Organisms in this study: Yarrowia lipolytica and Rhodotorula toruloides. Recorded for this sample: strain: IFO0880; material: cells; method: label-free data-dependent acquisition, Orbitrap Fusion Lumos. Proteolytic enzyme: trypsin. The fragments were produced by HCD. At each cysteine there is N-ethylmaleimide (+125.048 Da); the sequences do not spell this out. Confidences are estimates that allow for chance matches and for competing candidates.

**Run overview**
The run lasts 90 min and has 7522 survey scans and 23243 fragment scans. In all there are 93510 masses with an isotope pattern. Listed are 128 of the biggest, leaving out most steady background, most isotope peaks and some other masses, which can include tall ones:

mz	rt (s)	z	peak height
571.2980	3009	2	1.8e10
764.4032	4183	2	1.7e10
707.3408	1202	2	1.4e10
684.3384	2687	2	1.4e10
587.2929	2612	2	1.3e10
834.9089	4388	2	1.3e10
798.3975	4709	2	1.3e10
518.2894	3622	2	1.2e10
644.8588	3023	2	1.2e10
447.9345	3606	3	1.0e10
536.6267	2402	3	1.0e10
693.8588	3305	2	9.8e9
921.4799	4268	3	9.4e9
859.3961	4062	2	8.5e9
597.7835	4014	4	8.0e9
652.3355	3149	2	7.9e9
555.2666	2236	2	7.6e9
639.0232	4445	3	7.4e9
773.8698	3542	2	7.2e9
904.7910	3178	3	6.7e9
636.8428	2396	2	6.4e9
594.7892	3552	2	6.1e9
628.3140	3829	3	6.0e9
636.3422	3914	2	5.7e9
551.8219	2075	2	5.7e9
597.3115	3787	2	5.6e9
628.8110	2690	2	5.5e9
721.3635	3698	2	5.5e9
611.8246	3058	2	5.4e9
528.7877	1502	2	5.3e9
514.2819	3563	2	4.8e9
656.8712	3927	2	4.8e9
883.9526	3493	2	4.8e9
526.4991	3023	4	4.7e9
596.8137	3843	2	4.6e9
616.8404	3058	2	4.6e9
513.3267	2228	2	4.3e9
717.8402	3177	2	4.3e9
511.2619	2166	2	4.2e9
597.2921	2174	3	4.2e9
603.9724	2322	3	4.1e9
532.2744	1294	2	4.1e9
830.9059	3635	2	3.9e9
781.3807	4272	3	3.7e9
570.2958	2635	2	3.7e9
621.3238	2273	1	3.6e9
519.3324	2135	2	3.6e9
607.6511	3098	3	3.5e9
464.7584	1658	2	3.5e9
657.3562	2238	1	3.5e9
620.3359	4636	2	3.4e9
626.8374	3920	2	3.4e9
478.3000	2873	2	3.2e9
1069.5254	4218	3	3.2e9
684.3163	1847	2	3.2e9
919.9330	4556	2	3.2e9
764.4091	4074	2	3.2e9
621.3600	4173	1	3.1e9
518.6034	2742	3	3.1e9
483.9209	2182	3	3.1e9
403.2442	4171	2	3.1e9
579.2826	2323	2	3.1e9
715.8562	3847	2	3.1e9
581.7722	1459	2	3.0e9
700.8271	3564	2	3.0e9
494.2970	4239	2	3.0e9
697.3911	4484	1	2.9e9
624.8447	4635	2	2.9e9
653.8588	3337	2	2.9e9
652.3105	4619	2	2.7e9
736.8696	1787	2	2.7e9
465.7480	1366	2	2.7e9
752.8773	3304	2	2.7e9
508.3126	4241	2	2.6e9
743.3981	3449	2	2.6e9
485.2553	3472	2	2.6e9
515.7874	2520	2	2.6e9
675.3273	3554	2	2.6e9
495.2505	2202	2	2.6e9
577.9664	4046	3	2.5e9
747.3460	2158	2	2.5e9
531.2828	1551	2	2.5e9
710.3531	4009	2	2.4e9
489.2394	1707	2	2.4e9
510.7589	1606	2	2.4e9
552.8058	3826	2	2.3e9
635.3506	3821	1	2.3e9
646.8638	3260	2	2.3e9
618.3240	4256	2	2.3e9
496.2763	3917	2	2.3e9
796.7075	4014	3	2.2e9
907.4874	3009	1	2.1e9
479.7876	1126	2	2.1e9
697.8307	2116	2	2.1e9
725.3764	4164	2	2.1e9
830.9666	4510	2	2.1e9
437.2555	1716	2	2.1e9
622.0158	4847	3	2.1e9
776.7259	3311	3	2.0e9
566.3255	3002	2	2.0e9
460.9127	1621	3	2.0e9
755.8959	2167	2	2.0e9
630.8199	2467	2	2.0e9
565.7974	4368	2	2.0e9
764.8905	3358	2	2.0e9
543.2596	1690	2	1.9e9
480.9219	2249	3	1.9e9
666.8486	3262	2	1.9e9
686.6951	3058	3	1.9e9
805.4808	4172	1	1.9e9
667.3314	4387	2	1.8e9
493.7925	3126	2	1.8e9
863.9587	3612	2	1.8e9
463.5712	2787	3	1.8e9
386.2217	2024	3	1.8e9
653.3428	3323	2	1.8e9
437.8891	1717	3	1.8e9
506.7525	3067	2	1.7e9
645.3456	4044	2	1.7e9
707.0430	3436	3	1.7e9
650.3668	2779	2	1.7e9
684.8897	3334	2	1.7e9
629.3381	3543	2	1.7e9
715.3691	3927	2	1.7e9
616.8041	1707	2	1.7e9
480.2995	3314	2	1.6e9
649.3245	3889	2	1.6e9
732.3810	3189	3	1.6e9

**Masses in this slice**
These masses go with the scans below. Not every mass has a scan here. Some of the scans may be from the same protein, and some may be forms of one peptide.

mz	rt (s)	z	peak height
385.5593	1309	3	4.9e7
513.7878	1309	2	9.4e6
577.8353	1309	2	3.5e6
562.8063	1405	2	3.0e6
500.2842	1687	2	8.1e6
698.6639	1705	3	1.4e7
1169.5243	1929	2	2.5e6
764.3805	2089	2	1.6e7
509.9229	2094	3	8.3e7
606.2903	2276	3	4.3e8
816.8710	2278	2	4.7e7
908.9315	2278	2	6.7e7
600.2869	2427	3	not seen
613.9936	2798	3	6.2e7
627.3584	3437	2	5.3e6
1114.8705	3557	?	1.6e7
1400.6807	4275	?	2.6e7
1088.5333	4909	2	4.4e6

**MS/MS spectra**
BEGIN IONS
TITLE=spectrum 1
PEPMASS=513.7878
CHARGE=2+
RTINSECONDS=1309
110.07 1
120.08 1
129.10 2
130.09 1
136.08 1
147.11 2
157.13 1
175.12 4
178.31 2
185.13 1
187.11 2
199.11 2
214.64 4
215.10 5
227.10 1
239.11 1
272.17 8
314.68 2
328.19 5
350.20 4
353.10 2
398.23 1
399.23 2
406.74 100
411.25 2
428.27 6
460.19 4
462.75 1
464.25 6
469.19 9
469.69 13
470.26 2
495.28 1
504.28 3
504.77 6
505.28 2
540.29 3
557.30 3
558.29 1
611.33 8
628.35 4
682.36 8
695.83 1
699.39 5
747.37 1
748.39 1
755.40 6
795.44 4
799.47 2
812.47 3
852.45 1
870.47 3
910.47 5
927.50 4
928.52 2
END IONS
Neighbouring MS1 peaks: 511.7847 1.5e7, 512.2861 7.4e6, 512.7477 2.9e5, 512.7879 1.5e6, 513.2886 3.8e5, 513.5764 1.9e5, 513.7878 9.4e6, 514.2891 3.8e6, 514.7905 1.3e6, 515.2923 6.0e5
Proposed peptides:
1) VDLAAERPR - 99%
Identified fragments: 175.12 (y1), 272.17 (y2), 428.27 (y3), 628.35 (y5), 314.68 (y5(2+)), 699.39 (y6), 350.20 (y6(2+)), 812.47 (y7), 406.74 (y7(2+)), 927.50 (y8), 464.25 (y8(2+)), 215.10 (b2), 328.19 (b3), 399.23 (b4), 470.26 (b5), 755.40 (b7), 411.25 (y3-17), 540.29 (y4-17), 611.33 (y5-17), 682.36 (y6-17), 795.44 (y7-17), 910.47 (y8-17), 187.11 (a2), 505.28 (parent-17(2+)), 157.13 (int(LA-28)), 185.13 (int(LA))

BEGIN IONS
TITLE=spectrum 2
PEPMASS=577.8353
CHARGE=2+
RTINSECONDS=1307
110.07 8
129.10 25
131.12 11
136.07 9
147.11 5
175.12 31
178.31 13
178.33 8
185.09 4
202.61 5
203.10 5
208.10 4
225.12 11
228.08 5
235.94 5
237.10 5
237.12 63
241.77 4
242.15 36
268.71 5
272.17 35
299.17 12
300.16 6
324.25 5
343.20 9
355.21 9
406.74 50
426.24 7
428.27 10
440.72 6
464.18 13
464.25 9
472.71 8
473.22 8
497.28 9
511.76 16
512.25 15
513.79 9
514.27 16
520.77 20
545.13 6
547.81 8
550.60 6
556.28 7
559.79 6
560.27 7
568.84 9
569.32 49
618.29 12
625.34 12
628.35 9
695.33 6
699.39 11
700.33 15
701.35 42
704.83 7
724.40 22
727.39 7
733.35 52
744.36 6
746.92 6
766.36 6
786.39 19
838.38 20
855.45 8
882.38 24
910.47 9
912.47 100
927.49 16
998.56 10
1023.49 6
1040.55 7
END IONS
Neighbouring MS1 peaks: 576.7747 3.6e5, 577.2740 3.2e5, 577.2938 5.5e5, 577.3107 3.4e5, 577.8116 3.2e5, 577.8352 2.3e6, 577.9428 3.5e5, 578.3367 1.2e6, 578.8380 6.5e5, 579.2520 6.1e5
Relative to scan 1, this peptide measures about 128.10 Da heavier. Recurring here: that scan's y1, y2, y3, y5, y6, y7(2+), y8 and y8(2+). Moved by the same mass: scan 1's b2 to 343.20 (b3 here).
Proposed peptides:
1) KVDLAAERPR - 99%
Identified fragments: 175.12 (y1), 272.17 (y2), 428.27 (y3), 628.35 (y5), 699.39 (y6), 406.74 (y7(2+)), 927.49 (y8), 464.25 (y8(2+)), 513.79 (y9(2+)), 343.20 (b3), 727.39 (b7), 910.47 (y8-17), 568.84 (parent-18(2+)), 569.32 (parent-17(2+))

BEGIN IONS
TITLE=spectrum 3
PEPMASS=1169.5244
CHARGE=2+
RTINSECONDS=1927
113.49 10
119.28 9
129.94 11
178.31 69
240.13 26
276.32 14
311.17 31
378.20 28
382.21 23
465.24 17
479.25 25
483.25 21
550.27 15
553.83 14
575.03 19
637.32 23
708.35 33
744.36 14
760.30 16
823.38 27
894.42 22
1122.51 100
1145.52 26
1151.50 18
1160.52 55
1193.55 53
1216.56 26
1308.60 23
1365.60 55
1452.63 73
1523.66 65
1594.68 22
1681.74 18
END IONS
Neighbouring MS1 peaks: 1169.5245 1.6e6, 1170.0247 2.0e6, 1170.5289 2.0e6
Proposed peptides:
1) PAAAATSSSAASGDAPMADASATGSSK - 99%
Identified fragments: 378.20 (y4), 479.25 (y5), 637.32 (y7), 708.35 (y8), 823.38 (y9), 894.42 (y10), 1122.51 (y12), 1193.55 (y13), 1308.60 (y14), 1365.60 (y15), 1452.63 (y16), 1523.66 (y17), 1594.68 (y18), 1681.74 (y19), 240.13 (b3), 311.17 (b4), 382.21 (b5), 483.25 (b6), 744.36 (b9), 1145.52 (b14), 1216.56 (b15), 465.24 (b6-18), 1160.52 (parent-18(2+))

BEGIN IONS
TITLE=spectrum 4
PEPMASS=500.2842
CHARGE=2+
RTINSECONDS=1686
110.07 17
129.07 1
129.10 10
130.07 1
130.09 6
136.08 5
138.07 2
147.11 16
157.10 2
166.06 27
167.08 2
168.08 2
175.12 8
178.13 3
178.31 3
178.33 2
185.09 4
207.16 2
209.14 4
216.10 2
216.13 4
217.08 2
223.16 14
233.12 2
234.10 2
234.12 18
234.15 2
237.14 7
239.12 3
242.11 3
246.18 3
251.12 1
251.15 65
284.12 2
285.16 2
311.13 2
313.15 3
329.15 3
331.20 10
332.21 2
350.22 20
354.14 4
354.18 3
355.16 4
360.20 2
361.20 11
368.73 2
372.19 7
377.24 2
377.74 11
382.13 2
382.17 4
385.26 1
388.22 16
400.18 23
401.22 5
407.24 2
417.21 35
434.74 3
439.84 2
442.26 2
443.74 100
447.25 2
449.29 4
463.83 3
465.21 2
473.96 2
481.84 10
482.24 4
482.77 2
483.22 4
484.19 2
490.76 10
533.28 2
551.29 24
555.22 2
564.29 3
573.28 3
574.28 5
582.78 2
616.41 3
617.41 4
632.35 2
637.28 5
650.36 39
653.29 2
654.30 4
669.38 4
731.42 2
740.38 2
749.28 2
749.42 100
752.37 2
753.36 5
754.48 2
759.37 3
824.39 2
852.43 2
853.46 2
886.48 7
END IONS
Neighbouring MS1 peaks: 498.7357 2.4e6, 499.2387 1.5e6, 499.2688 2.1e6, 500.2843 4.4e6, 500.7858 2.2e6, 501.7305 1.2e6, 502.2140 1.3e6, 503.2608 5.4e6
Proposed peptides:
1) IHVVYGPSK - 99%
Identified fragments: 147.11 (y1), 234.15 (y2), 331.20 (y3), 388.22 (y4), 551.29 (y5), 650.36 (y6), 749.42 (y7), 886.48 (y8), 443.74 (y8(2+)), 251.15 (b2), 350.22 (b3), 449.29 (b4), 669.38 (b6), 853.46 (b8), 129.10 (y1-18), 130.09 (y1-17), 216.13 (y2-18), 533.28 (y5-18), 632.35 (y6-18), 731.42 (y7-18), 434.74 (y8-18(2+)), 332.21 (b3-18), 223.16 (a2), 157.10 (int(PS-28)), 167.08 (int(PS-18)), 185.09 (int(PS)), 209.14 (int(HV-28)), 237.14 (int(HV)), 242.11 (int(GPS)), 110.07 (immonium H), 136.08 (immonium Y)

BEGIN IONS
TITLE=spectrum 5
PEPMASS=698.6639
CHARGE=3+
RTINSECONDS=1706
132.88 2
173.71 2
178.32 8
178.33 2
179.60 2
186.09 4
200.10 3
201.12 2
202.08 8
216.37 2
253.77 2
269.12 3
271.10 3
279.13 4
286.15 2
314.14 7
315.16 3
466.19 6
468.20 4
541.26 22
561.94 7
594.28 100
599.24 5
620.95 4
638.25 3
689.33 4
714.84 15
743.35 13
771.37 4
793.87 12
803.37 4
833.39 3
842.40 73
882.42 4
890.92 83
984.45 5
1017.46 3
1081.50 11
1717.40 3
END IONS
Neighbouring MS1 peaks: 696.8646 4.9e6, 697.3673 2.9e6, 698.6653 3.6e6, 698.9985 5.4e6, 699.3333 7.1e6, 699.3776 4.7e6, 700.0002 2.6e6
Proposed peptides:
1) AGANPPTGPASMRDEGGAGPQR - 90%
Identified fragments: 771.37 (y8), 714.84 (y14(2+)), 743.35 (y15(2+)), 793.87 (y16(2+)), 842.40 (y17(2+)), 890.92 (y18(2+)), 200.10 (b3), 314.14 (b4), 286.15 (y2-17), 833.39 (y17-18(2+)), 882.42 (y18-17(2+)), 186.09 (int(AN))

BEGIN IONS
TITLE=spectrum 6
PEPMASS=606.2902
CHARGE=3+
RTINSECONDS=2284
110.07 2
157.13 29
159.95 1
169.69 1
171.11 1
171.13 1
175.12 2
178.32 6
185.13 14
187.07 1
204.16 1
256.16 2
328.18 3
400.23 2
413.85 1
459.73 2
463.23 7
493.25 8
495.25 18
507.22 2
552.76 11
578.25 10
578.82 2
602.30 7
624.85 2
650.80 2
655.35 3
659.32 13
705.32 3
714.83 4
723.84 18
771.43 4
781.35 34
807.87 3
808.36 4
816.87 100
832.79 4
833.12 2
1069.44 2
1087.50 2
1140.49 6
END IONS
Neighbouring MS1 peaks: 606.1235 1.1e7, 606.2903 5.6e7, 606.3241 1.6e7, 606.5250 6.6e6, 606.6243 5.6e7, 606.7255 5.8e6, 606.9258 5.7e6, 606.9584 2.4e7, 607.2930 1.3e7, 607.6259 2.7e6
Proposed peptides:
1) ALADENVDAGRPDGFNR - 99%
Identified fragments: 175.12 (y1), 493.25 (y4), 705.32 (y6), 459.73 (y8(2+)), 495.25 (y9(2+)), 552.76 (y10(2+)), 602.30 (y11(2+)), 659.32 (y12(2+)), 723.84 (y13(2+)), 781.35 (y14(2+)), 816.87 (y15(2+)), 185.13 (b2), 256.16 (b3), 1087.50 (y10-17), 650.80 (y12-17(2+)), 714.83 (y13-18(2+)), 807.87 (y15-18(2+)), 808.36 (y15-17(2+)), 157.13 (a2), 187.07 (int(AD))

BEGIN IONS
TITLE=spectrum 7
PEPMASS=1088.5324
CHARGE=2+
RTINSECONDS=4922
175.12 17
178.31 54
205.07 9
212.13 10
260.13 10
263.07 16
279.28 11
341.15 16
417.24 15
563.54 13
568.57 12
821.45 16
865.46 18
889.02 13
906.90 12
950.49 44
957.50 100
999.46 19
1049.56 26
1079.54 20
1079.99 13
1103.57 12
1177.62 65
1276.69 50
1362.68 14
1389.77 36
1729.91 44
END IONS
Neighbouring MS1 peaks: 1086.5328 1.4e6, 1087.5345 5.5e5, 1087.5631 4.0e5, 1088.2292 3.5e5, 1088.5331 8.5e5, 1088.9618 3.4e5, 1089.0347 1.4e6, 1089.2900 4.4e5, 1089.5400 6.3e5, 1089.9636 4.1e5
Proposed peptides:
1) M[+15.9949]DPSPDQLVQVEQLYLER - 99%
Identified fragments: 175.12 (y1), 417.24 (y3), 821.45 (y6), 950.49 (y7), 1049.56 (y8), 1177.62 (y9), 1276.69 (y10), 1389.77 (y11), 1729.91 (y14), 865.46 (y14(2+)), 957.50 (y16(2+)), 263.07 (b2), 1079.54 (parent-18(2+)), 341.15 (int(PDQ))

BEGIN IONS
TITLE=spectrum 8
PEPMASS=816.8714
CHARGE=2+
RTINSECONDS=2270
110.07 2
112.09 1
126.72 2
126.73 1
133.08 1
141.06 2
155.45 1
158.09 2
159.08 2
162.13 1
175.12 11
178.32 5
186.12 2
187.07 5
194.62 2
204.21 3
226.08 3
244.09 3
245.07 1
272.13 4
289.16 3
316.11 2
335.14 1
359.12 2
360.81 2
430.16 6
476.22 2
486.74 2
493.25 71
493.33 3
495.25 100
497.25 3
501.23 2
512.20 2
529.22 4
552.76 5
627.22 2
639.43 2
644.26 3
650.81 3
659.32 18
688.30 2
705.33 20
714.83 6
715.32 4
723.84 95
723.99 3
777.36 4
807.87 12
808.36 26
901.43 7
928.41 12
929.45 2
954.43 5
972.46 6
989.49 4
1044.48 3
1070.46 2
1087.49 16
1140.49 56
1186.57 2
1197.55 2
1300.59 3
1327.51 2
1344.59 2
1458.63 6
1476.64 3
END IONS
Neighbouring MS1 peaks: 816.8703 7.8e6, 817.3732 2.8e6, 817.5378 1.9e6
Compared with scan 6, the neutral mass is about 184.12 Da lighter. The peaks in common include that scan's y1, y4, y6, y9(2+), y10(2+), y12(2+) and y13(2+).
Proposed peptides:
1) ADENVDAGRPDGFNR - 99%
Identified fragments: 175.12 (y1), 289.16 (y2), 493.25 (y4), 705.33 (y6), 989.49 (y9), 495.25 (y9(2+)), 552.76 (y10(2+)), 659.32 (y12(2+)), 723.84 (y13(2+)), 187.07 (b2), 316.11 (b3), 430.16 (b4), 529.22 (b5), 644.26 (b6), 928.41 (b9), 1140.49 (b11), 1344.59 (b13), 1458.63 (b14), 158.09 (y1-17), 272.13 (y2-17), 476.22 (y4-17), 688.30 (y6-17), 901.43 (y8-17), 972.46 (y9-17), 486.74 (y9-17(2+)), 1087.49 (y10-17), 1186.57 (y11-17), 1300.59 (y12-17), 650.81 (y12-17(2+)), 714.83 (y13-18(2+)), 715.32 (y13-17(2+)), 512.20 (b5-17), 627.22 (b6-17), 159.08 (a2), 501.23 (a5), 807.87 (parent-18(2+)), 808.36 (parent-17(2+)), 226.08 (int(EN-18)), 244.09 (int(EN)), 245.07 (int(DE)), 359.12 (int(DEN)), 112.09 (immonium R-17)

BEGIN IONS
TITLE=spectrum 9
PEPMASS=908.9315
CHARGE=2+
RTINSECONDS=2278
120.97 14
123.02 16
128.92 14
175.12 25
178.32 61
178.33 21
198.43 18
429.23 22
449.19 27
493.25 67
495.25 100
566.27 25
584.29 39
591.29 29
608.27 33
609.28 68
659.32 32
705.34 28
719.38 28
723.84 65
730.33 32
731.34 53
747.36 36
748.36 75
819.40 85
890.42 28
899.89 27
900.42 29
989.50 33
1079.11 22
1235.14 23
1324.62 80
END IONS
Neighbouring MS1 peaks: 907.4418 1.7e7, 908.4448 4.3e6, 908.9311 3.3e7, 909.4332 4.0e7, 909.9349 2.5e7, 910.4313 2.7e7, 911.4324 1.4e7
The same neutral mass as scan 6, in a different charge state and at about the same time. Shared peaks include that scan's y1, y4, y9(2+), y12(2+) and y13(2+).
Proposed peptides:
1) ALADENVDAGRPDGFNR - 90%
Identified fragments: 175.12 (y1), 493.25 (y4), 608.27 (y5), 705.34 (y6), 989.50 (y9), 495.25 (y9(2+)), 659.32 (y12(2+)), 723.84 (y13(2+)), 1324.62 (b13), 900.42 (parent-17(2+))

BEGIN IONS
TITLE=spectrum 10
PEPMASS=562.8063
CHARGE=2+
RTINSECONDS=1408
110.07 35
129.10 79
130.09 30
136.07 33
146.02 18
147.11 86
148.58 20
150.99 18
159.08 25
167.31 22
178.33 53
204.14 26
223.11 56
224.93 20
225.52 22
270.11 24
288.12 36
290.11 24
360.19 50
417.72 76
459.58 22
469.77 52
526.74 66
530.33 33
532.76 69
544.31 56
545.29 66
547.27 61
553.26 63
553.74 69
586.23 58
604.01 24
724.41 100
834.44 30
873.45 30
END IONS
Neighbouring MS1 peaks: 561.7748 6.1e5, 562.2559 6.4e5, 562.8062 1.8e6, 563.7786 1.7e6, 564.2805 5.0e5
Proposed peptides: no peptide assigned

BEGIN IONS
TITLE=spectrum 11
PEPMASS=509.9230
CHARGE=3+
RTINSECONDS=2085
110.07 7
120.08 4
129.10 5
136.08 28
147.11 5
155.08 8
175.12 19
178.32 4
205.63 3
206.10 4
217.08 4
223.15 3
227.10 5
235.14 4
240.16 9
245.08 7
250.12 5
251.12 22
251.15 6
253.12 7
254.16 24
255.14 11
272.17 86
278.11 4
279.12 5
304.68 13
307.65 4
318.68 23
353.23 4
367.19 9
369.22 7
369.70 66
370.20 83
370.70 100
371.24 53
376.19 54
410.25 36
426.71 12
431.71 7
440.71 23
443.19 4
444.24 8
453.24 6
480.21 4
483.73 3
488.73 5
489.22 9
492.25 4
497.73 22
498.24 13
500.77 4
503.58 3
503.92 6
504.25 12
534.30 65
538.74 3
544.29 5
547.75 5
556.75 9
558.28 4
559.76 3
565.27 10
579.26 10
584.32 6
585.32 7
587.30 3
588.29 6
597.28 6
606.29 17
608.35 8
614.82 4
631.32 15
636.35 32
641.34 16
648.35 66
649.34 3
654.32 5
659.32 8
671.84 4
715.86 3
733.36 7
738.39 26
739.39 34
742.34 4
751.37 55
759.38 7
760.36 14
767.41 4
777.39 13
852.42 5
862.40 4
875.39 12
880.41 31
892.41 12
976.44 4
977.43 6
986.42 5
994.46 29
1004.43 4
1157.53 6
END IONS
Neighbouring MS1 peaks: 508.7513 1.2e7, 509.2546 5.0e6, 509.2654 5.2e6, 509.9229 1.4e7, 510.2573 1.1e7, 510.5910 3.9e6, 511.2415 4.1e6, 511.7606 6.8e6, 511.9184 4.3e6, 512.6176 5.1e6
Proposed peptides:
1) PRVGPEDDNYLPR - 99%
Identified fragments: 175.12 (y1), 272.17 (y2), 777.39 (y6), 892.41 (y7), 559.76 (y9(2+)), 715.86 (y12(2+)), 254.16 (b2), 353.23 (b3), 410.25 (b4), 205.63 (b4(2+)), 636.35 (b6), 318.68 (b6(2+)), 751.37 (b7), 376.19 (b7(2+)), 255.14 (y2-17), 759.38 (y6-18), 760.36 (y6-17), 875.39 (y7-17), 1004.43 (y8-17), 579.26 (y10-18(2+)), 733.36 (b7-18), 367.19 (b7-18(2+)), 608.35 (a6), 503.92 (parent-18(3+)), 504.25 (parent-17(3+)), 136.08 (immonium Y)

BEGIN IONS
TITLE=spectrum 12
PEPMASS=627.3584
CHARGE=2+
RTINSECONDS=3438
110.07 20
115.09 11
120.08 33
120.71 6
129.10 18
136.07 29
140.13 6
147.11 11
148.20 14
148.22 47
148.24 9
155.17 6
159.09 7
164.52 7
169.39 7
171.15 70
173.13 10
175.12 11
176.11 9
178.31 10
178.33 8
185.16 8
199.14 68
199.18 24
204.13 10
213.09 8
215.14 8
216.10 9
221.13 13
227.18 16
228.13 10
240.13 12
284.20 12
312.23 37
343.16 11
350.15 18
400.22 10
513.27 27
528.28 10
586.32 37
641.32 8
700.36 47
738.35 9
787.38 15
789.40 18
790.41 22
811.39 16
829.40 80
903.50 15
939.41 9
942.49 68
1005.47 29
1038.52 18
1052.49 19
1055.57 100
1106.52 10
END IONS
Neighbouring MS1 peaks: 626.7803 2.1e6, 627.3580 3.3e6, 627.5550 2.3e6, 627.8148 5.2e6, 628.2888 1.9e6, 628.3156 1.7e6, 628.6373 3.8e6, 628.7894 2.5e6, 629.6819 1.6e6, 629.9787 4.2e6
Proposed peptides:
1) VVLLENPADVGK - 99%
Identified fragments: 147.11 (y1), 204.13 (y2), 586.32 (y6), 700.36 (y7), 829.40 (y8), 942.49 (y9), 1055.57 (y10), 528.28 (y10(2+)), 199.14 (b2), 312.23 (b3), 129.10 (y1-18), 400.22 (y4-18), 811.39 (y8-18), 171.15 (a2), 199.18 (int(LL-28)), 227.18 (int(LL)), 343.16 (int(ADVG))

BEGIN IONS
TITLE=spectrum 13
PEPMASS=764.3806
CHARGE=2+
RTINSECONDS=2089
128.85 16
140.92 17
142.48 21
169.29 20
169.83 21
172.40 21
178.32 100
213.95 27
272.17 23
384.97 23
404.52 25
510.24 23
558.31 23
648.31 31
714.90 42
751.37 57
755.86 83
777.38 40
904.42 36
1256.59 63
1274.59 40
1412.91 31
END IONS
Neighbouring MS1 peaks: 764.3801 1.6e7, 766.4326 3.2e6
The same neutral mass as scan 11, at another charge and at about the same time. The peaks in common include that scan's b7, y2 and y6.
Proposed peptides:
1) PRVGPEDDNYLPR - 90%
Identified fragments: 272.17 (y2), 777.38 (y6), 1274.59 (y11), 751.37 (b7), 1256.59 (b11), 755.86 (parent-17(2+))

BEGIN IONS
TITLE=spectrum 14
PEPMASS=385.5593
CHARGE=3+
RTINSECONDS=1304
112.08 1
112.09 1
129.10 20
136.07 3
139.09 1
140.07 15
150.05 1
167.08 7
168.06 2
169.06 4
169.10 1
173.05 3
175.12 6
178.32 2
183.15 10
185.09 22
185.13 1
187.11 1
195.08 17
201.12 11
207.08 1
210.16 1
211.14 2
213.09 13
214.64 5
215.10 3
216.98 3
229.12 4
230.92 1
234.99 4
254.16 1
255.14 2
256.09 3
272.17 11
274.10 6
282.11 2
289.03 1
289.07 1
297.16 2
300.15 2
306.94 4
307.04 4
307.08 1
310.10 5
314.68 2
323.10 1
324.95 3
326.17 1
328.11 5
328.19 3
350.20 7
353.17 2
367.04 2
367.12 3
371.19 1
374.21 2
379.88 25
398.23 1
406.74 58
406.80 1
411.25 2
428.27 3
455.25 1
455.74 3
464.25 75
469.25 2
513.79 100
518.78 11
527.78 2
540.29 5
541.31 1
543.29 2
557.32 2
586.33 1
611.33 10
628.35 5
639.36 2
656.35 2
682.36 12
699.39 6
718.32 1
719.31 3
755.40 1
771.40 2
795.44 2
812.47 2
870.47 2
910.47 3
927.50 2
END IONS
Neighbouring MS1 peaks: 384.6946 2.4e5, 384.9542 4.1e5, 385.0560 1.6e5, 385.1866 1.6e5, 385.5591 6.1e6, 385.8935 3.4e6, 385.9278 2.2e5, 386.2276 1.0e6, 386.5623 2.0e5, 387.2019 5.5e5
The same neutral mass as scan 2, in a different charge state and at about the same time. The peaks in common include that scan's y2, y3, y5, y6, y7(2+), y8, y8(2+) and y9(2+).
Proposed peptides:
1) KVDLAAERPR - 99%
Identified fragments: 175.12 (y1), 272.17 (y2), 428.27 (y3), 214.64 (y3(2+)), 557.32 (y4), 628.35 (y5), 314.68 (y5(2+)), 699.39 (y6), 350.20 (y6(2+)), 812.47 (y7), 406.74 (y7(2+)), 927.50 (y8), 464.25 (y8(2+)), 513.79 (y9(2+)), 254.16 (y2-18), 255.14 (y2-17), 411.25 (y3-17), 540.29 (y4-17), 611.33 (y5-17), 682.36 (y6-17), 795.44 (y7-17), 398.23 (y7-17(2+)), 910.47 (y8-17), 455.25 (y8-18(2+)), 455.74 (y8-17(2+)), 210.16 (b2-18), 211.14 (b2-17), 326.17 (b3-17), 379.88 (parent-17(3+)), 185.13 (int(LA)), 187.11 (int(VD-28)), 201.12 (int(DL-28)), 215.10 (int(VD)), 229.12 (int(DL)), 300.15 (int(DLA)), 328.19 (int(VDL)), 371.19 (int(DLAA)), 112.09 (immonium R-17)

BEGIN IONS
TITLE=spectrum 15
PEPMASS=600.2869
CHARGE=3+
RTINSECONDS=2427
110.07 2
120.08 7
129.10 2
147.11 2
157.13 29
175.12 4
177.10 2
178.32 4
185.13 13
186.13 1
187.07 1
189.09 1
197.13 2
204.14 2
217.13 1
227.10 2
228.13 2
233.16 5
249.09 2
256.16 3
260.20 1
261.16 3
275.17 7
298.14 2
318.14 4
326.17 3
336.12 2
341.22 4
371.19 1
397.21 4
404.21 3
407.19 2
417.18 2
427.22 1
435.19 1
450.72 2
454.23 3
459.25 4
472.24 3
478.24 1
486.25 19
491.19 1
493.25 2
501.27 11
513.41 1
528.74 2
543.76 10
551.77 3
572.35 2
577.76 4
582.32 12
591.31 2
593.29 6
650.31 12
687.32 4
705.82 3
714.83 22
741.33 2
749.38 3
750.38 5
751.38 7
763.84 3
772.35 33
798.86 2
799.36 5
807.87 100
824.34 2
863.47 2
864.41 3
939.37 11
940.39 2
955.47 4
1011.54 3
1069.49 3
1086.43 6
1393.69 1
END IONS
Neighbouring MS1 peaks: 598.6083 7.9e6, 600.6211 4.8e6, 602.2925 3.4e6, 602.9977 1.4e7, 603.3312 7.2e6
Against scan 9, this peptide measures about 18.01 Da lighter. Shared peaks include scan 9's y1 and y4. Moved by the same mass, divided by the ion's charge: that scan's y6 to 687.32, y9(2+) to 486.25, y12(2+) to 650.31, y13(2+) to 714.83.
Proposed peptides:
1) ALADENVDAGRPD[-18.0106]GFNR - 85%
Identified fragments: 175.12 (y1), 493.25 (y4), 687.32 (y6), 450.72 (y8(2+)), 486.25 (y9(2+)), 543.76 (y10(2+)), 593.29 (y11(2+)), 650.31 (y12(2+)), 714.83 (y13(2+)), 772.35 (y14(2+)), 807.87 (y15(2+)), 864.41 (y16(2+)), 185.13 (b2), 256.16 (b3), 371.19 (b4), 705.82 (y13-18(2+)), 763.84 (y14-17(2+)), 798.86 (y15-18(2+)), 799.36 (y15-17(2+)), 157.13 (a2), 187.07 (int(AD)), 120.08 (immonium F)

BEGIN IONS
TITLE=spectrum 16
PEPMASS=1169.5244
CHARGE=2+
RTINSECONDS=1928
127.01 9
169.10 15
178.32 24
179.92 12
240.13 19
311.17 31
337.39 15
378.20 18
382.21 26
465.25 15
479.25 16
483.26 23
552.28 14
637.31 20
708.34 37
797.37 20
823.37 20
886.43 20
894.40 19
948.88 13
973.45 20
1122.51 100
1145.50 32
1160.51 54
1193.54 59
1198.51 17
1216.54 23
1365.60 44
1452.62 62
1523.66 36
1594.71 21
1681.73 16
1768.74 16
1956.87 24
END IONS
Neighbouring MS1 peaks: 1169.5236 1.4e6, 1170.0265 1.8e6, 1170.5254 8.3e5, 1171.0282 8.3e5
The same precursor as scan 3 and at about the same time. Recurring here: that scan's y10, y12, y13, y15, y16, y17, y18 and y19.
Proposed peptides:
1) PAAAATSSSAASGDAPMADASATGSSK - 99%
Identified fragments: 378.20 (y4), 479.25 (y5), 637.31 (y7), 708.34 (y8), 823.37 (y9), 894.40 (y10), 1122.51 (y12), 1193.54 (y13), 1365.60 (y15), 1452.62 (y16), 1523.66 (y17), 1594.71 (y18), 1681.73 (y19), 1768.74 (y20), 1956.87 (y22), 169.10 (b2), 240.13 (b3), 311.17 (b4), 382.21 (b5), 483.26 (b6), 886.43 (b11), 973.45 (b12), 1145.50 (b14), 1216.54 (b15), 465.25 (b6-18), 552.28 (b7-18), 797.37 (b10-18), 1198.51 (b15-18), 1160.51 (parent-18(2+))

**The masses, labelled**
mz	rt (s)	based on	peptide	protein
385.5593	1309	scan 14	KVDLAAERPR	U4/U6 snRNA-associated-splicing factor PRP24 (A0A2S9ZXG1)
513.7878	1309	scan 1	VDLAAERPR	U4/U6 snRNA-associated-splicing factor PRP24 (A0A2S9ZXG1)
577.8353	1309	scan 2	KVDLAAERPR	U4/U6 snRNA-associated-splicing factor PRP24 (A0A2S9ZXG1)
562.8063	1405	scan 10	unknown	-
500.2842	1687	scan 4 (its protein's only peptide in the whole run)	IHVVYGPSK	Pyridoxal phosphate-dependent transferase (A0A0K3C691) (rests on one peptide)
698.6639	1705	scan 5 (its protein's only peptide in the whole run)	AGANPPTGPASMRDEGGAGPQR	RHTO0S17e00364g1_1 (A0A061BK35) (rests on one peptide)
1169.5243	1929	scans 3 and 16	PAAAATSSSAASGDAPMADASATGSSK	U4/U6 snRNA-associated-splicing factor PRP24 (A0A2S9ZXG1)
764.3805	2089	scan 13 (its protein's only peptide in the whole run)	PRVGPEDDNYLPR	Uncharacterized protein (A0A511KL23) (rests on one peptide)
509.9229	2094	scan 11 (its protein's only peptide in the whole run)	PRVGPEDDNYLPR	Uncharacterized protein (A0A511KL23) (rests on one peptide)
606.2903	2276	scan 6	ALADENVDAGRPDGFNR	Succinate semialdehyde dehydrogenase (A0A2T0A4G9)
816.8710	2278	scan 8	ADENVDAGRPDGFNR	Succinate semialdehyde dehydrogenase (A0A2T0A4G9)
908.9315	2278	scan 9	ALADENVDAGRPDGFNR	Succinate semialdehyde dehydrogenase (A0A2T0A4G9)
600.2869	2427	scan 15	ALADENVDAGRPD[-18.0106]GFNR	Succinate semialdehyde dehydrogenase (A0A2T0A4G9)
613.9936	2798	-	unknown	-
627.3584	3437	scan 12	VVLLENPADVGK	U4/U6 snRNA-associated-splicing factor PRP24 (A0A2S9ZXG1)
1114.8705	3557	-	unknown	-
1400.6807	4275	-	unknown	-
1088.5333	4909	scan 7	M[+15.9949]DPSPDQLVQVEQLYLER	U4/U6 snRNA-associated-splicing factor PRP24 (A0A2S9ZXG1)

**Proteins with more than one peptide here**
- Scans 1, 2, 3, 7, 12, 14 and 16: 5 peptides of U4/U6 snRNA-associated-splicing factor PRP24 (AAT19DRAFT_11173, A0A2S9ZXG1). These scans cover residues 197-214, 921-932, 946-955 and 1008-1034 of its 1049 residues.
- Scans 6, 8, 9 and 15: 2 peptides of Succinate semialdehyde dehydrogenase (AAT19DRAFT_16836, A0A2T0A4G9). These scans cover residues 106-122 of its 472 residues.